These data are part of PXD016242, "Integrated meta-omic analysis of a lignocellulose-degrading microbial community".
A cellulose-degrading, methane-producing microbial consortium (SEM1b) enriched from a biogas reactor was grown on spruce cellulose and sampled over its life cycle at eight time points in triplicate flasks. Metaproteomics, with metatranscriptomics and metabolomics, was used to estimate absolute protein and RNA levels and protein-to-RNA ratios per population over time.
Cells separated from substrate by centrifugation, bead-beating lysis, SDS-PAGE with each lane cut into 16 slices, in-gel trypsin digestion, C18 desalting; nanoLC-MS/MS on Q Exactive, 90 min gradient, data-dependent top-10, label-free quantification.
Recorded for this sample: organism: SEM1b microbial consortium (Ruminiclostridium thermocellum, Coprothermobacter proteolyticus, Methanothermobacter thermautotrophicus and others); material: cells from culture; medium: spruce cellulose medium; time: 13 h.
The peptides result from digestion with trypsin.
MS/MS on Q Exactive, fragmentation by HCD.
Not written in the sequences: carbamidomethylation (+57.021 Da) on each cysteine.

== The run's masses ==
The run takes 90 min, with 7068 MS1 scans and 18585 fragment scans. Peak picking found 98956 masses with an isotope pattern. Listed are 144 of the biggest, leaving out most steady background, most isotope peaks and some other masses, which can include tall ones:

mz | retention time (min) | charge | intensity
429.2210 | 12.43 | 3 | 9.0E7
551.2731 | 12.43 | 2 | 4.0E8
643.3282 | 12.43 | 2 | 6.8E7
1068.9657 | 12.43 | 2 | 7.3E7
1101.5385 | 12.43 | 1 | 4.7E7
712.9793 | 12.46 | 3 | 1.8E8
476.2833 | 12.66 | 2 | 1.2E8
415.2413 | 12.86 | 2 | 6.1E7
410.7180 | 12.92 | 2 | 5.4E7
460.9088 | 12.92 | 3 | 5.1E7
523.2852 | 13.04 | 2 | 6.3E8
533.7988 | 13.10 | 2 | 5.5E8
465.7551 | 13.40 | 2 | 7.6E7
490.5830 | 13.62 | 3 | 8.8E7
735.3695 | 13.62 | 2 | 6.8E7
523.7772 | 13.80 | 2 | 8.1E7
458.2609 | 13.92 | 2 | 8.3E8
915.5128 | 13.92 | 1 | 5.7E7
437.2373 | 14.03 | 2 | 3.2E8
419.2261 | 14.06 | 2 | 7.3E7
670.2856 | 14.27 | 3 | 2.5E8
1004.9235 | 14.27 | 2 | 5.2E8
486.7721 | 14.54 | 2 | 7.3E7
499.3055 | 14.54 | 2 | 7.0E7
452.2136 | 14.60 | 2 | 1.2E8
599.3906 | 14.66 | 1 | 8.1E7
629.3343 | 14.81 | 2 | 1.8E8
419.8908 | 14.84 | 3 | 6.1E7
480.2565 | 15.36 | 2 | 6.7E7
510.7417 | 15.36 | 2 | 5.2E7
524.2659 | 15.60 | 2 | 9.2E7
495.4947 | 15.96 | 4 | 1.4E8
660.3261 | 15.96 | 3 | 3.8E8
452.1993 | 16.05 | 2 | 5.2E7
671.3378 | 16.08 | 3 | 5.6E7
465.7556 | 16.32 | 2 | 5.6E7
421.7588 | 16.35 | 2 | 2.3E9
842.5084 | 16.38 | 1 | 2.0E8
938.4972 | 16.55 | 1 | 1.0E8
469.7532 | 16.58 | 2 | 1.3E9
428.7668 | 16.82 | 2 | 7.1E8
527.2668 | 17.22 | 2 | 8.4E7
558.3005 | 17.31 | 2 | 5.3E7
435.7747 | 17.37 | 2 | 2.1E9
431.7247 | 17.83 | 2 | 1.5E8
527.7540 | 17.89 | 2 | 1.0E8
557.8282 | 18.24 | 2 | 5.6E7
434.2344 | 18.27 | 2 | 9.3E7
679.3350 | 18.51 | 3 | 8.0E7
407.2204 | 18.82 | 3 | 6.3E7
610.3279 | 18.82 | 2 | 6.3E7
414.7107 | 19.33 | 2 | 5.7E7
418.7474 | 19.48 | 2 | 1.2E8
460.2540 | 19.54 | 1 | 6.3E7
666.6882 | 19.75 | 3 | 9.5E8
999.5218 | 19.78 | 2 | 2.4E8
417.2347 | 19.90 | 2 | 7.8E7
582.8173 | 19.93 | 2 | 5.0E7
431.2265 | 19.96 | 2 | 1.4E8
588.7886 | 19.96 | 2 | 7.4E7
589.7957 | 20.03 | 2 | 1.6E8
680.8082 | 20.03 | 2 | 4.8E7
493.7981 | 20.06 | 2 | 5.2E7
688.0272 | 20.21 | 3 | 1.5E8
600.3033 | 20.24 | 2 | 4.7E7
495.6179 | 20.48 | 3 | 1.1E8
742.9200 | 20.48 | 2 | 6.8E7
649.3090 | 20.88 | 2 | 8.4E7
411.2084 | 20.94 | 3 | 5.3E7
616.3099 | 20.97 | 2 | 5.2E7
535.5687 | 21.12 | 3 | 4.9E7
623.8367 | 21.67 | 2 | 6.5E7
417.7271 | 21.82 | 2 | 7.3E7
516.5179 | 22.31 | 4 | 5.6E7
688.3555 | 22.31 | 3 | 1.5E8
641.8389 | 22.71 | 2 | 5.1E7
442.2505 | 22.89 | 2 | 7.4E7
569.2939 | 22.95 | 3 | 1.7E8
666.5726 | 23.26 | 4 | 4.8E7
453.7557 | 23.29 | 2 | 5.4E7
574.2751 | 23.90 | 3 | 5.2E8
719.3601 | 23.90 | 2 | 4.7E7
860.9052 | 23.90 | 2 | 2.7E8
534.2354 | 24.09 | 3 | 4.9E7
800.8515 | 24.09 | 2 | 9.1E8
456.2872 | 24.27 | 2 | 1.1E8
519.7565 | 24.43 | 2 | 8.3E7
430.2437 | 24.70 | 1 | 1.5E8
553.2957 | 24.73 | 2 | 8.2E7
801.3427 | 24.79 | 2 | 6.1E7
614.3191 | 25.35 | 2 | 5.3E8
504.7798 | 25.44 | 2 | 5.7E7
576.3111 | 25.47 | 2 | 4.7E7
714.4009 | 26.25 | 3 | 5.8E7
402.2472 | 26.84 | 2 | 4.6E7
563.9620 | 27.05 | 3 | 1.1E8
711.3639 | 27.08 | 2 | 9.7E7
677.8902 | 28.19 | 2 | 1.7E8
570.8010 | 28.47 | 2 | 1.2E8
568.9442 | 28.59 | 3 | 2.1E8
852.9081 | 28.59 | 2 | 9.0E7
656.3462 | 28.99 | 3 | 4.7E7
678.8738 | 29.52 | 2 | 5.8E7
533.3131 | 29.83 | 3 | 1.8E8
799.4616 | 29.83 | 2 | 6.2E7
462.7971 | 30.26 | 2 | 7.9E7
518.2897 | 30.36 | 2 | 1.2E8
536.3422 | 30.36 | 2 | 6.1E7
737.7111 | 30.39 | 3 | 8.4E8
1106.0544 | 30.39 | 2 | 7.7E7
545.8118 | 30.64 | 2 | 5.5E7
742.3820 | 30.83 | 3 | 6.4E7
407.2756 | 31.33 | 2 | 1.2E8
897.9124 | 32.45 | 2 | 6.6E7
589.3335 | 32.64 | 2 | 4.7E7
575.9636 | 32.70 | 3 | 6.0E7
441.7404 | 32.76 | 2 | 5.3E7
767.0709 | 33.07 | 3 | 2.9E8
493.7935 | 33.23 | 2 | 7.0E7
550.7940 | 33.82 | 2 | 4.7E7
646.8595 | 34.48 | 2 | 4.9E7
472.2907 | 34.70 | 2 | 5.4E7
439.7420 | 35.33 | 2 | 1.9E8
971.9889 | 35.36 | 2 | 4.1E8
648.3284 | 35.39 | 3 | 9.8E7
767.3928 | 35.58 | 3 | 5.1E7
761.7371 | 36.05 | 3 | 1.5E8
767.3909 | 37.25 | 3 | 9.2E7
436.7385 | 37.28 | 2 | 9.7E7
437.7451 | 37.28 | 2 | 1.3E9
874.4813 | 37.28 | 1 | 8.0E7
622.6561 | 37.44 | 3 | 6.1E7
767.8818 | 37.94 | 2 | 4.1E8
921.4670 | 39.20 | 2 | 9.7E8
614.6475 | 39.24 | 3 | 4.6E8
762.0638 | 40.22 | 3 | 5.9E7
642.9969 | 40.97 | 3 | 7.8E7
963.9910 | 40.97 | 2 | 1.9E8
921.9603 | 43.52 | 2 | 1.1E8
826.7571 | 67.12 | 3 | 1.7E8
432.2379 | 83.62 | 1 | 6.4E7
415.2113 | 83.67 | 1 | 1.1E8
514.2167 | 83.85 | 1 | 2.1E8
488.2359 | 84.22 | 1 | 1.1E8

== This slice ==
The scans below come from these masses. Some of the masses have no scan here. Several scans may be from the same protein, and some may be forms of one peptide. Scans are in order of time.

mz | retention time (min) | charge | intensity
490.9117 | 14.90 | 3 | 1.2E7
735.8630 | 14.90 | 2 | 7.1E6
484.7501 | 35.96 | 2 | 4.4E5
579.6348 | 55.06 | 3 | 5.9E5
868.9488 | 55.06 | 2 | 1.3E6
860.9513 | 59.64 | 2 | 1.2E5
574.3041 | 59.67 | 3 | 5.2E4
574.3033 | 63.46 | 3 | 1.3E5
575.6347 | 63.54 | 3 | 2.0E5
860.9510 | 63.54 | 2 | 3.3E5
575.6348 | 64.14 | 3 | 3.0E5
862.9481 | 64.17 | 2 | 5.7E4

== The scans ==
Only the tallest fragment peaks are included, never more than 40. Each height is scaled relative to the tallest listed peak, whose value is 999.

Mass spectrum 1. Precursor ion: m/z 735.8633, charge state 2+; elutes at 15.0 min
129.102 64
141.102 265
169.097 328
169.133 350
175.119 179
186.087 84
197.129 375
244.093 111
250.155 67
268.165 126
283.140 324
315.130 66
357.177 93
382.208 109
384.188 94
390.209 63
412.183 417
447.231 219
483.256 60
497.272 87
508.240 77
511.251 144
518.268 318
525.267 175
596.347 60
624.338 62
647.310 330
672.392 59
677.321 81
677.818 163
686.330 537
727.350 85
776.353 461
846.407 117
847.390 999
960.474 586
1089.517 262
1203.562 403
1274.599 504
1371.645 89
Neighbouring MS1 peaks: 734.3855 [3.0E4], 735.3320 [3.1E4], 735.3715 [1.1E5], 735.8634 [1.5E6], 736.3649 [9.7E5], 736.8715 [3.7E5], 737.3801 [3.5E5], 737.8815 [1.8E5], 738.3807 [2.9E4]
Assigned peaks: 175.119 -> y1+, 390.209 -> y3+, 447.231 -> y4+, 518.268 -> y5+, 647.310 -> y6+, 776.353 -> y7+, 847.390 -> y8+, 960.474 -> y9+, 1089.517 -> y10+, 1203.562 -> y11+, 1274.599 -> y12+, 1371.645 -> y13+, 686.330 -> y13++, 197.129 -> b2+, 268.165 -> b3+, 382.208 -> b4+, 511.251 -> b5+, 624.338 -> b6+, 677.321 -> y13-H2O++, 677.818 -> y13-NH3++, 250.155 -> b3-H2O+, 169.133 -> a2+, 483.256 -> a5+, 727.350 -> parent-NH3++, 141.102 -> int PA-CO, 169.097 -> int PA, 186.087 -> int AN, 244.093 -> int NE, 283.140 -> int PAN, 315.130 -> int ANE, 357.177 -> int NEL, 412.183 -> int PANE, 525.267 -> int PANEL
Sequence: VPANELAEQ(+0.98)AGSQR (99%)
Source protein: Ketoisovalerate oxidoreductase subunit VorA (VOR) (2-oxoisovalerate oxidoreductase alpha chain) (2-oxoisovalerateferredoxin reductase subunit alpha) (COPRO5265_0787, B5Y8N7, Coprothermobacter proteolyticus)

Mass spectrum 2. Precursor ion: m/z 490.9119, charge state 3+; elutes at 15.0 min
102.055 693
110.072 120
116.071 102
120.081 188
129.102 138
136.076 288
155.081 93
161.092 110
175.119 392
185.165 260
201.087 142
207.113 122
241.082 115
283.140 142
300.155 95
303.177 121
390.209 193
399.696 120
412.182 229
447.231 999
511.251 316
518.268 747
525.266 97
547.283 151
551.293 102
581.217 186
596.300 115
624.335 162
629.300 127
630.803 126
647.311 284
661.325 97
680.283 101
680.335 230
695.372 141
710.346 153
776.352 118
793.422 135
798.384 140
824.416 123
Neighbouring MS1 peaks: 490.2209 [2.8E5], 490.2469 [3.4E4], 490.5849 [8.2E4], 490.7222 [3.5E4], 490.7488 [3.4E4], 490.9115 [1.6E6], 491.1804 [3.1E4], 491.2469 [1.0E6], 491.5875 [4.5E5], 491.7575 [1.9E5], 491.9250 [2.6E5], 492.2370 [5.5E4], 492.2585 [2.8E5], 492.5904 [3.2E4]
Same neutral mass as scan 1, in a different charge state and at about the same time. Recurring here: scan 1's b5+, b6+, y1+, y3+, y4+, y5+, y6+ and y7+.
Assigned peaks: 175.119 -> y1+, 303.177 -> y2+, 390.209 -> y3+, 447.231 -> y4+, 518.268 -> y5+, 647.311 -> y6+, 776.352 -> y7+, 511.251 -> b5+, 624.335 -> b6+, 695.372 -> b7+, 824.416 -> b8+, 629.300 -> y6-H2O+, 201.087 -> int AE, 283.140 -> int PAN, 412.182 -> int PANE, 525.266 -> int PANEL, 596.300 -> int PANELA, 102.055 -> Imm-E
Sequence: VPANELAEQ(+0.98)AGSQR (99%)
Source protein: Ketoisovalerate oxidoreductase subunit VorA (VOR) (2-oxoisovalerate oxidoreductase alpha chain) (2-oxoisovalerateferredoxin reductase subunit alpha) (COPRO5265_0787, B5Y8N7, Coprothermobacter proteolyticus)

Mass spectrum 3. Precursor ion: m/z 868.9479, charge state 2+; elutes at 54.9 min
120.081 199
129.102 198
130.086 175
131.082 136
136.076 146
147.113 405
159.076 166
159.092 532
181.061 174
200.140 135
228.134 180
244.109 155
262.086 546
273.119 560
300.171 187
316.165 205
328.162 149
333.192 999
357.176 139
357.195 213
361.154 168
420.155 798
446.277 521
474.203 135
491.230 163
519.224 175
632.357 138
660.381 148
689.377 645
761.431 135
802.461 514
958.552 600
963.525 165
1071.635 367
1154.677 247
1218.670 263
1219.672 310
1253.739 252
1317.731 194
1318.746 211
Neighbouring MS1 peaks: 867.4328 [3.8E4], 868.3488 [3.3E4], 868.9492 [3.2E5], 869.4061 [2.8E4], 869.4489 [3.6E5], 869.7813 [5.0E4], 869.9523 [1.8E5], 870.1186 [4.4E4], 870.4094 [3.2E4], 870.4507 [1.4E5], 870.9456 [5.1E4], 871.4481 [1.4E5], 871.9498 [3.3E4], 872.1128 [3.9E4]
Assigned peaks: 147.113 -> y1+, 333.192 -> y2+, 446.277 -> y3+, 632.357 -> y4+, 689.377 -> y5+, 802.461 -> y6+, 958.552 -> y8+, 1071.635 -> y9+, 1218.670 -> y10+, 1317.731 -> y11+, 159.076 -> b2+, 273.119 -> b3+, 420.155 -> b4+, 519.224 -> b5+, 129.102 -> y1-H2O+, 130.086 -> y1-NH3+, 316.165 -> y2-NH3+, 1154.677 -> y10-CH4SO+, 1253.739 -> y11-CH4SO+, 131.082 -> a2+, 491.230 -> a5+, 244.109 -> int GW, 262.086 -> int NM(+15.99), 300.171 -> int WL, 361.154 -> int NM(+15.99)V, 159.092 -> Imm-W, 1219.672 -> y10+ isotope
Sequence: SANM(+15.99)VM(+15.99)LGVIGWLWK (99%)
Source protein: Ketoisovalerate oxidoreductase subunit VorA (VOR) (2-oxoisovalerate oxidoreductase alpha chain) (2-oxoisovalerateferredoxin reductase subunit alpha) (COPRO5265_0787, B5Y8N7, Coprothermobacter proteolyticus)

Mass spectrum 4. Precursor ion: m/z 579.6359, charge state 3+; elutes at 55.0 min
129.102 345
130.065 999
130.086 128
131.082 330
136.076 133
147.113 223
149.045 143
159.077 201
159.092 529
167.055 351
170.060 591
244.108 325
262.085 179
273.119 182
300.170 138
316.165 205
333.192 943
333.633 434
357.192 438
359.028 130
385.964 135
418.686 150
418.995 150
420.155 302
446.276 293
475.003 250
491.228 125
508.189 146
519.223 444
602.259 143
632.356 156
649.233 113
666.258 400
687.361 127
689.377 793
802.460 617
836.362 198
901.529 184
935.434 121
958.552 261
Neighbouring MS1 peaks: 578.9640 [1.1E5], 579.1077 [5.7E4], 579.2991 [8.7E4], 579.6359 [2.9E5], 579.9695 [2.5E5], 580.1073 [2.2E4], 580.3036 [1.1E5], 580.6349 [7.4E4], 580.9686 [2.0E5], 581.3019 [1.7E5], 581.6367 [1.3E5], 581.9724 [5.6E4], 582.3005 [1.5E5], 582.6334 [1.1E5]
Same neutral mass as scan 3, in a different charge state and at about the same time. The peaks in common include scan 3's b5+, y1+, y2+, y3+, y4+, y5+, y6+ and y8+.
Assigned peaks: 147.113 -> y1+, 333.192 -> y2+, 446.276 -> y3+, 632.356 -> y4+, 689.377 -> y5+, 802.460 -> y6+, 901.529 -> y7+, 958.552 -> y8+, 159.077 -> b2+, 273.119 -> b3+, 420.155 -> b4+, 519.223 -> b5+, 666.258 -> b6+, 836.362 -> b8+, 935.434 -> b9+, 129.102 -> y1-H2O+, 130.086 -> y1-NH3+, 316.165 -> y2-NH3+, 602.259 -> b6-CH4SO+, 649.233 -> b6-NH3+, 131.082 -> a2+, 491.228 -> a5+, 244.108 -> int GW, 262.085 -> int NM(+15.99), 300.170 -> int WL, 357.192 -> int IGW, 508.189 -> int NM(+15.99)VM(+15.99), 159.092 -> Imm-W
Sequence: SANM(+15.99)VM(+15.99)LGVIGWLWK (99%)
Source protein: Ketoisovalerate oxidoreductase subunit VorA (VOR) (2-oxoisovalerate oxidoreductase alpha chain) (2-oxoisovalerateferredoxin reductase subunit alpha) (COPRO5265_0787, B5Y8N7, Coprothermobacter proteolyticus)

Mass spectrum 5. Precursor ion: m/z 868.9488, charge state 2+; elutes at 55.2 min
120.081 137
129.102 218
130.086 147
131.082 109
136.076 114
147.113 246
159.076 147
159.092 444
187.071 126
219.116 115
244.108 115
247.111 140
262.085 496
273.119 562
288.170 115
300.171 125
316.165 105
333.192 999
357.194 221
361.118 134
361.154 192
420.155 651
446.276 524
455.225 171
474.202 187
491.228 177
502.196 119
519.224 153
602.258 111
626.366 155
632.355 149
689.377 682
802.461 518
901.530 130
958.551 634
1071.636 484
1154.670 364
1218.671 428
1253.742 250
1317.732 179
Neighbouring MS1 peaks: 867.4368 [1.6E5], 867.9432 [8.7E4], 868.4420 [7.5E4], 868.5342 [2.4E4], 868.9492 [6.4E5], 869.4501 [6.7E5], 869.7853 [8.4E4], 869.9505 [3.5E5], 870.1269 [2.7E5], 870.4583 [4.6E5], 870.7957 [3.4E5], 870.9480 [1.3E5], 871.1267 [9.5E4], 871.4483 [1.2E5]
Same precursor as scan 3 and at about the same time. Recurring here: scan 3's y3+, y4+, y5+, y6+, y8+, y9+, y10+ and y11+.
Assigned peaks: 147.113 -> y1+, 333.192 -> y2+, 446.276 -> y3+, 632.355 -> y4+, 689.377 -> y5+, 802.461 -> y6+, 901.530 -> y7+, 958.551 -> y8+, 1071.636 -> y9+, 1218.671 -> y10+, 1317.732 -> y11+, 159.076 -> b2+, 273.119 -> b3+, 420.155 -> b4+, 519.224 -> b5+, 129.102 -> y1-H2O+, 130.086 -> y1-NH3+, 316.165 -> y2-NH3+, 1154.670 -> y10-CH4SO+, 1253.742 -> y11-CH4SO+, 455.225 -> b5-CH4SO+, 502.196 -> b5-NH3+, 602.258 -> b6-CH4SO+, 131.082 -> a2+, 491.228 -> a5+, 219.116 -> int M(+15.99)V-CO, 244.108 -> int GW, 247.111 -> int M(+15.99)V, 262.085 -> int NM(+15.99), 300.171 -> int WL, 357.194 -> int IGW, 361.154 -> int NM(+15.99)V, 159.092 -> Imm-W
Sequence: SANM(+15.99)VM(+15.99)LGVIGWLWK (99%)
Source protein: Ketoisovalerate oxidoreductase subunit VorA (VOR) (2-oxoisovalerate oxidoreductase alpha chain) (2-oxoisovalerateferredoxin reductase subunit alpha) (COPRO5265_0787, B5Y8N7, Coprothermobacter proteolyticus)

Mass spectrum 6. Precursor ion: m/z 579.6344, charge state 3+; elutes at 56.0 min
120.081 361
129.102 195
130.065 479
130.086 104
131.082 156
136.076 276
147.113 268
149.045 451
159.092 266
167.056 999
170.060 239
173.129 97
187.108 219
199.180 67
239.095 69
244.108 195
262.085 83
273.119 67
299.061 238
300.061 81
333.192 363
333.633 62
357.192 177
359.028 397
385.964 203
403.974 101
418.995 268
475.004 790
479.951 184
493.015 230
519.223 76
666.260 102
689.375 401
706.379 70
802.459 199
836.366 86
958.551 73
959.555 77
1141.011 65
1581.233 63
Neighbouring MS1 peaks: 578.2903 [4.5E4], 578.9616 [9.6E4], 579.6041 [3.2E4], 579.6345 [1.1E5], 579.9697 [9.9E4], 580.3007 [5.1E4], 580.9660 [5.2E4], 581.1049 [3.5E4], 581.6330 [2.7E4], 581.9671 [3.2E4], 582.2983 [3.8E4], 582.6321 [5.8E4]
The same neutral mass as scan 3, in a different charge state. The peaks in common include scan 3's b3+, b5+, y1+, y2+, y5+, y6+ and y8+.
Assigned peaks: 147.113 -> y1+, 333.192 -> y2+, 689.375 -> y5+, 802.459 -> y6+, 958.551 -> y8+, 273.119 -> b3+, 519.223 -> b5+, 666.260 -> b6+, 836.366 -> b8+, 129.102 -> y1-H2O+, 130.086 -> y1-NH3+, 131.082 -> a2+, 357.192 -> int IGW, 159.092 -> Imm-W, 959.555 -> y8+ isotope
Sequence: SANM(+15.99)VM(+15.99)LGVIGWLWK (99%)
Source protein: Ketoisovalerate oxidoreductase subunit VorA (VOR) (2-oxoisovalerate oxidoreductase alpha chain) (2-oxoisovalerateferredoxin reductase subunit alpha) (COPRO5265_0787, B5Y8N7, Coprothermobacter proteolyticus)

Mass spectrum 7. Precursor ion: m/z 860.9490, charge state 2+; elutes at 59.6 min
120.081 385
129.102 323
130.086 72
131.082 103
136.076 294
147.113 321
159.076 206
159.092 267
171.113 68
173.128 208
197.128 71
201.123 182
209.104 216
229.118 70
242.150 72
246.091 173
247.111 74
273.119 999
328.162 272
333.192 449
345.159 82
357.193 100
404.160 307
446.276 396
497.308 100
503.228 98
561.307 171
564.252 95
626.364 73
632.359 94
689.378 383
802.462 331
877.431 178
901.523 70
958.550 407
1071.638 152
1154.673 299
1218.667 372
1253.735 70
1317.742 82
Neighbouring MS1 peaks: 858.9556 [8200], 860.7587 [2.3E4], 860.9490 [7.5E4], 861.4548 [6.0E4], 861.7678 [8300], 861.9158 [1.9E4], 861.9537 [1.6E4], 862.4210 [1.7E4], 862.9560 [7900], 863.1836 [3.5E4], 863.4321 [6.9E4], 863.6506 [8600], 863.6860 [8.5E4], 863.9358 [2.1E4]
Against scan 3, the neutral mass is about 16.00 Da lighter. Shared peaks include scan 3's y3+, y4+, y5+, y6+, y8+, y9+, y10+ and y11+. Shifted by that mass: scan 3's b4+ to 404.160, b5+ to 503.228.
Assigned peaks: 147.113 -> y1+, 333.192 -> y2+, 446.276 -> y3+, 632.359 -> y4+, 689.378 -> y5+, 802.462 -> y6+, 901.523 -> y7+, 958.550 -> y8+, 1071.638 -> y9+, 1218.667 -> y10+, 1317.742 -> y11+, 159.076 -> b2+, 273.119 -> b3+, 404.160 -> b4+, 503.228 -> b5+, 129.102 -> y1-H2O+, 130.086 -> y1-NH3+, 1154.673 -> y10-CH4SO+, 1253.735 -> y11-CH4SO+, 131.082 -> a2+, 171.113 -> int LG, 246.091 -> int NM, 247.111 -> int VM(+15.99), 345.159 -> int NMV, 357.193 -> int IGW, 159.092 -> Imm-W
Sequence: SANMVM(+15.99)LGVIGWLWK (99%)
Source protein: Ketoisovalerate oxidoreductase subunit VorA (VOR) (2-oxoisovalerate oxidoreductase alpha chain) (2-oxoisovalerateferredoxin reductase subunit alpha) (COPRO5265_0787, B5Y8N7, Coprothermobacter proteolyticus)

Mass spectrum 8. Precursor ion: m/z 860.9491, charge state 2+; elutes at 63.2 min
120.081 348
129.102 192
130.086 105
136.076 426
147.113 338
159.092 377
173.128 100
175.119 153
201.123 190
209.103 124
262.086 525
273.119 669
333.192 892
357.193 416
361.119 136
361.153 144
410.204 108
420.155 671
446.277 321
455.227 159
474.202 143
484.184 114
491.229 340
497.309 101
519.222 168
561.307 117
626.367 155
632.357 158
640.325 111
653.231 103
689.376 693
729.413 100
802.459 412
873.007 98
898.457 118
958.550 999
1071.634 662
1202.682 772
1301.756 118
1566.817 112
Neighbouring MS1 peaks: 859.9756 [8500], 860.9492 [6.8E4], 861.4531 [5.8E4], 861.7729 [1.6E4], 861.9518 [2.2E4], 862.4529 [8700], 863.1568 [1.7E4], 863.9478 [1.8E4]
The same precursor as scan 7, but 4 min later. A modification may sit on another residue here, which would move the fragments between the two sites. Recurring here: scan 7's y1+, y2+, y3+, y4+, y5+, y6+, y8+ and y9+.
Assigned peaks: 147.113 -> y1+, 333.192 -> y2+, 446.277 -> y3+, 632.357 -> y4+, 689.376 -> y5+, 802.459 -> y6+, 958.550 -> y8+, 1071.634 -> y9+, 1202.682 -> y10+, 1301.756 -> y11+, 273.119 -> b3+, 420.155 -> b4+, 519.222 -> b5+, 129.102 -> y1-H2O+, 130.086 -> y1-NH3+, 455.227 -> b5-CH4SO+, 491.229 -> a5+, 262.086 -> int NM(+15.99), 357.193 -> int IGW, 361.153 -> int NM(+15.99)V, 159.092 -> Imm-W
Sequence: SANM(+15.99)VMLGVIGWLWK (99%)
Source protein: Ketoisovalerate oxidoreductase subunit VorA (VOR) (2-oxoisovalerate oxidoreductase alpha chain) (2-oxoisovalerateferredoxin reductase subunit alpha) (COPRO5265_0787, B5Y8N7, Coprothermobacter proteolyticus)

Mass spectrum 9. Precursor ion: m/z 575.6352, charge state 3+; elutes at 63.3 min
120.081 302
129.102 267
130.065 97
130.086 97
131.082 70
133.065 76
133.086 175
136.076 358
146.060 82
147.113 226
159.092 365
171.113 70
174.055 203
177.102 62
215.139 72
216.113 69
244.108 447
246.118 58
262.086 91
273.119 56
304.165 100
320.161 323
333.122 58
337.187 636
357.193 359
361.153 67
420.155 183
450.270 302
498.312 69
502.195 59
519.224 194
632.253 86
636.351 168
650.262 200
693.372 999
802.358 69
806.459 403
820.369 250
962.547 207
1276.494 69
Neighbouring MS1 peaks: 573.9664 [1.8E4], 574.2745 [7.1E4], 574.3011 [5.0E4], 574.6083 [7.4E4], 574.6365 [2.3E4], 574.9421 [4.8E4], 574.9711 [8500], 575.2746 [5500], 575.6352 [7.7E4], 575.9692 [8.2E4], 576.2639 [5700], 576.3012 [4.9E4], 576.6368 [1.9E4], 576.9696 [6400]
Against scan 8, the neutral mass is about 4.00 Da heavier. Recurring here: scan 8's b3+, b4+, b5+ and y1+. Moved by the same mass: that scan's y2+ to 337.187, y3+ to 450.270, y4+ to 636.351, y5+ to 693.372, y6+ to 806.459.
Assigned peaks: 147.113 -> y1+, 337.187 -> y2+, 450.270 -> y3+, 636.351 -> y4+, 693.372 -> y5+, 806.459 -> y6+, 962.547 -> y8+, 273.119 -> b3+, 420.155 -> b4+, 519.224 -> b5+, 650.262 -> b6+, 820.369 -> b8+, 129.102 -> y1-H2O+, 130.086 -> y1-NH3+, 320.161 -> y2-NH3+, 502.195 -> b5-NH3+, 632.253 -> b6-H2O+, 802.358 -> b8-H2O+, 131.082 -> a2+, 171.113 -> int LG, 216.113 -> int GW-CO, 244.108 -> int GW, 262.086 -> int NM(+15.99), 304.165 -> int LW(+3.99), 333.122 -> int ANM(+15.99), 357.193 -> int IGW, 361.153 -> int NM(+15.99)V, 159.092 -> Imm-W
Sequence: SANM(+15.99)VMLGVIGWLW(+3.99)K (90%)
Source protein: Ketoisovalerate oxidoreductase subunit VorA (VOR) (2-oxoisovalerate oxidoreductase alpha chain) (2-oxoisovalerateferredoxin reductase subunit alpha) (COPRO5265_0787, B5Y8N7, Coprothermobacter proteolyticus)

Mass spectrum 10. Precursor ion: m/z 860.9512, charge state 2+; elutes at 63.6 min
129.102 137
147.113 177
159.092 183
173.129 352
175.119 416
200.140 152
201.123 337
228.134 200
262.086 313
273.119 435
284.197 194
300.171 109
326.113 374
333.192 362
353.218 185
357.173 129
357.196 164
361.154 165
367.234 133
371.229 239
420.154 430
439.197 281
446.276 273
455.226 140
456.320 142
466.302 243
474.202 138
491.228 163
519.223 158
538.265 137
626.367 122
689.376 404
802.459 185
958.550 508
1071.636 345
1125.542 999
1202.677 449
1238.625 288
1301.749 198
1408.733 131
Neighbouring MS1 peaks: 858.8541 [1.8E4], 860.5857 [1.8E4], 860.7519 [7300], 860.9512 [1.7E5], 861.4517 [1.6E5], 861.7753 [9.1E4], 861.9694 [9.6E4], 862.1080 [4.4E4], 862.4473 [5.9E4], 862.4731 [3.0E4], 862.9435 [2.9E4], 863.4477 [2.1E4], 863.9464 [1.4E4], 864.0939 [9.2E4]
Same precursor as scan 8 and at about the same time. The peaks in common include scan 8's y2+, y3+, y5+, y6+, y8+, y9+, y10+ and y11+.
Assigned peaks: 147.113 -> y1+, 333.192 -> y2+, 446.276 -> y3+, 689.376 -> y5+, 802.459 -> y6+, 958.550 -> y8+, 1071.636 -> y9+, 1202.677 -> y10+, 1301.749 -> y11+, 273.119 -> b3+, 420.154 -> b4+, 519.223 -> b5+, 129.102 -> y1-H2O+, 455.226 -> b5-CH4SO+, 491.228 -> a5+, 361.154 -> int NM(+15.99)V, 159.092 -> Imm-W
Sequence: SANM(+15.99)VMLGVIGWLWK (99%)
Source protein: Ketoisovalerate oxidoreductase subunit VorA (VOR) (2-oxoisovalerate oxidoreductase alpha chain) (2-oxoisovalerateferredoxin reductase subunit alpha) (COPRO5265_0787, B5Y8N7, Coprothermobacter proteolyticus)

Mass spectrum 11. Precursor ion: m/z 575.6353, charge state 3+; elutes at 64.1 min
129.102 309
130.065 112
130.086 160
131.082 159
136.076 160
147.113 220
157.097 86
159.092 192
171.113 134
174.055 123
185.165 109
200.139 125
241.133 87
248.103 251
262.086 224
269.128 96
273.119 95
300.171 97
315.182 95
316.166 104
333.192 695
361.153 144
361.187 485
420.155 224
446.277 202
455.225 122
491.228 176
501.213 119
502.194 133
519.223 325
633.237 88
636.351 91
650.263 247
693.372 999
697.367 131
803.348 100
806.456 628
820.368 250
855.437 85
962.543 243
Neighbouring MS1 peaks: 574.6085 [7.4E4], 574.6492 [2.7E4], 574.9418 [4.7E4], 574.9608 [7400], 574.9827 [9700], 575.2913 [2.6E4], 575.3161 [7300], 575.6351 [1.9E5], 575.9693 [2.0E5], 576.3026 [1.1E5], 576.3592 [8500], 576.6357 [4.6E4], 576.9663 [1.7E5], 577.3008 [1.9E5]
The same precursor as scan 9. A modification may sit on another residue here, which would move the fragments between the two sites. Recurring here: scan 9's b5+, b6+, b8+, y1+, y4+, y5+, y6+ and y8+.
Assigned peaks: 147.113 -> y1+, 333.192 -> y2+, 446.277 -> y3+, 636.351 -> y4+, 693.372 -> y5+, 806.456 -> y6+, 962.543 -> y8+, 273.119 -> b3+, 420.155 -> b4+, 519.223 -> b5+, 650.263 -> b6+, 820.368 -> b8+, 129.102 -> y1-H2O+, 130.086 -> y1-NH3+, 315.182 -> y2-H2O+, 316.166 -> y2-NH3+, 455.225 -> b5-CH4SO+, 501.213 -> b5-H2O+, 502.194 -> b5-NH3+, 633.237 -> b6-NH3+, 803.348 -> b8-NH3+, 855.437 -> b9-CH4SO+, 131.082 -> a2+, 491.228 -> a5+, 157.097 -> int GV, 171.113 -> int LG, 248.103 -> int GW(+3.99), 262.086 -> int NM(+15.99), 300.171 -> int LW, 361.153 -> int NM(+15.99)V, 361.187 -> int IGW(+3.99), 159.092 -> Imm-W
Sequence: SANM(+15.99)VMLGVIGW(+3.99)LWK (90%)
Source protein: Ketoisovalerate oxidoreductase subunit VorA (VOR) (2-oxoisovalerate oxidoreductase alpha chain) (2-oxoisovalerateferredoxin reductase subunit alpha) (COPRO5265_0787, B5Y8N7, Coprothermobacter proteolyticus)

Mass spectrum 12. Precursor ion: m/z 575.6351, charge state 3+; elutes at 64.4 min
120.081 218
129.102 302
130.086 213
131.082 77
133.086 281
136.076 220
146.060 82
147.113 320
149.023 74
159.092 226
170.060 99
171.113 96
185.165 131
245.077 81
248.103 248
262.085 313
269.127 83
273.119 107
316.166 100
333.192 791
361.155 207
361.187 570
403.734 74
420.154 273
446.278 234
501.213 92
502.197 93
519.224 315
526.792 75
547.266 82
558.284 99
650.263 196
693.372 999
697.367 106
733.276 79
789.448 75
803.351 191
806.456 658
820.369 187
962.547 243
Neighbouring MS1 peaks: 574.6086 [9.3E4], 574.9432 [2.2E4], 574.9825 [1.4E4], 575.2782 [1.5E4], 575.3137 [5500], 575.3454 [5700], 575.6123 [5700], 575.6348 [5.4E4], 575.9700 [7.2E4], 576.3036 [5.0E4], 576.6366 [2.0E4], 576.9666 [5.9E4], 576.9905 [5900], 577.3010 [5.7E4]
The same precursor as scan 9. A modification may sit on another residue here, which would move the fragments between the two sites. Recurring here: scan 9's b4+, b5+, b6+, b8+, y1+, y5+, y6+ and y8+.
Assigned peaks: 147.113 -> y1+, 333.192 -> y2+, 446.278 -> y3+, 693.372 -> y5+, 806.456 -> y6+, 403.734 -> y6++, 962.547 -> y8+, 273.119 -> b3+, 420.154 -> b4+, 519.224 -> b5+, 650.263 -> b6+, 820.369 -> b8+, 129.102 -> y1-H2O+, 130.086 -> y1-NH3+, 316.166 -> y2-NH3+, 501.213 -> b5-H2O+, 502.197 -> b5-NH3+, 131.082 -> a2+, 171.113 -> int LG, 248.103 -> int GW(+3.99), 262.085 -> int NM(+15.99), 361.155 -> int NM(+15.99)V, 361.187 -> int IGW(+3.99), 547.266 -> int GW(+3.99)LW, 159.092 -> Imm-W
Sequence: SANM(+15.99)VMLGVIGW(+3.99)LWK (85%)
Source protein: Ketoisovalerate oxidoreductase subunit VorA (VOR) (2-oxoisovalerate oxidoreductase alpha chain) (2-oxoisovalerateferredoxin reductase subunit alpha) (COPRO5265_0787, B5Y8N7, Coprothermobacter proteolyticus)

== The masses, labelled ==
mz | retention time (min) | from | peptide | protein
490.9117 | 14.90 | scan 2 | VPANELAEQ(+0.98)AGSQR | Ketoisovalerate oxidoreductase subunit VorA (VOR) (2-oxoisovalerate oxidoreductase alpha chain) (2-oxoisovalerateferredoxin reductase subunit alpha) (B5Y8N7)
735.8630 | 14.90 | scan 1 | VPANELAEQ(+0.98)AGSQR | Ketoisovalerate oxidoreductase subunit VorA (VOR) (2-oxoisovalerate oxidoreductase alpha chain) (2-oxoisovalerateferredoxin reductase subunit alpha) (B5Y8N7)
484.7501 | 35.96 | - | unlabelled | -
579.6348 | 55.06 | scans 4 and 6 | SANM(+15.99)VM(+15.99)LGVIGWLWK | Ketoisovalerate oxidoreductase subunit VorA (VOR) (2-oxoisovalerate oxidoreductase alpha chain) (2-oxoisovalerateferredoxin reductase subunit alpha) (B5Y8N7)
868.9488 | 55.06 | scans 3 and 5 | SANM(+15.99)VM(+15.99)LGVIGWLWK | Ketoisovalerate oxidoreductase subunit VorA (VOR) (2-oxoisovalerate oxidoreductase alpha chain) (2-oxoisovalerateferredoxin reductase subunit alpha) (B5Y8N7)
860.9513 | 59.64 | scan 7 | SANMVM(+15.99)LGVIGWLWK | Ketoisovalerate oxidoreductase subunit VorA (VOR) (2-oxoisovalerate oxidoreductase alpha chain) (2-oxoisovalerateferredoxin reductase subunit alpha) (B5Y8N7)
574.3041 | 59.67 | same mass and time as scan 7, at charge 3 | SANMVM(+15.99)LGVIGWLWK | Ketoisovalerate oxidoreductase subunit VorA (VOR) (2-oxoisovalerate oxidoreductase alpha chain) (2-oxoisovalerateferredoxin reductase subunit alpha) (B5Y8N7)
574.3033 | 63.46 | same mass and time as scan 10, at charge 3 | SANM(+15.99)VMLGVIGWLWK | Ketoisovalerate oxidoreductase subunit VorA (VOR) (2-oxoisovalerate oxidoreductase alpha chain) (2-oxoisovalerateferredoxin reductase subunit alpha) (B5Y8N7)
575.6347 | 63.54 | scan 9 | SANM(+15.99)VMLGVIGWLW(+3.99)K | Ketoisovalerate oxidoreductase subunit VorA (VOR) (2-oxoisovalerate oxidoreductase alpha chain) (2-oxoisovalerateferredoxin reductase subunit alpha) (B5Y8N7)
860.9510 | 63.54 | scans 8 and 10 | SANM(+15.99)VMLGVIGWLWK | Ketoisovalerate oxidoreductase subunit VorA (VOR) (2-oxoisovalerate oxidoreductase alpha chain) (2-oxoisovalerateferredoxin reductase subunit alpha) (B5Y8N7)
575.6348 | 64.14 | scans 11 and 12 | SANM(+15.99)VMLGVIGW(+3.99)LWK | Ketoisovalerate oxidoreductase subunit VorA (VOR) (2-oxoisovalerate oxidoreductase alpha chain) (2-oxoisovalerateferredoxin reductase subunit alpha) (B5Y8N7)
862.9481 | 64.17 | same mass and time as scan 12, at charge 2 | SANM(+15.99)VMLGVIGW(+3.99)LWK | Ketoisovalerate oxidoreductase subunit VorA (VOR) (2-oxoisovalerate oxidoreductase alpha chain) (2-oxoisovalerateferredoxin reductase subunit alpha) (B5Y8N7)

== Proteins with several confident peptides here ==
- Scans 1, 2, 3, 4, 5, 6, 7, 8, 9, 10, 11 and 12: 2 peptides of Ketoisovalerate oxidoreductase subunit VorA (VOR) (2-oxoisovalerate oxidoreductase alpha chain) (2-oxoisovalerateferredoxin reductase subunit alpha) (COPRO5265_0787, B5Y8N7, Coprothermobacter proteolyticus). These scans cover residues 112-140 of its 182 residues.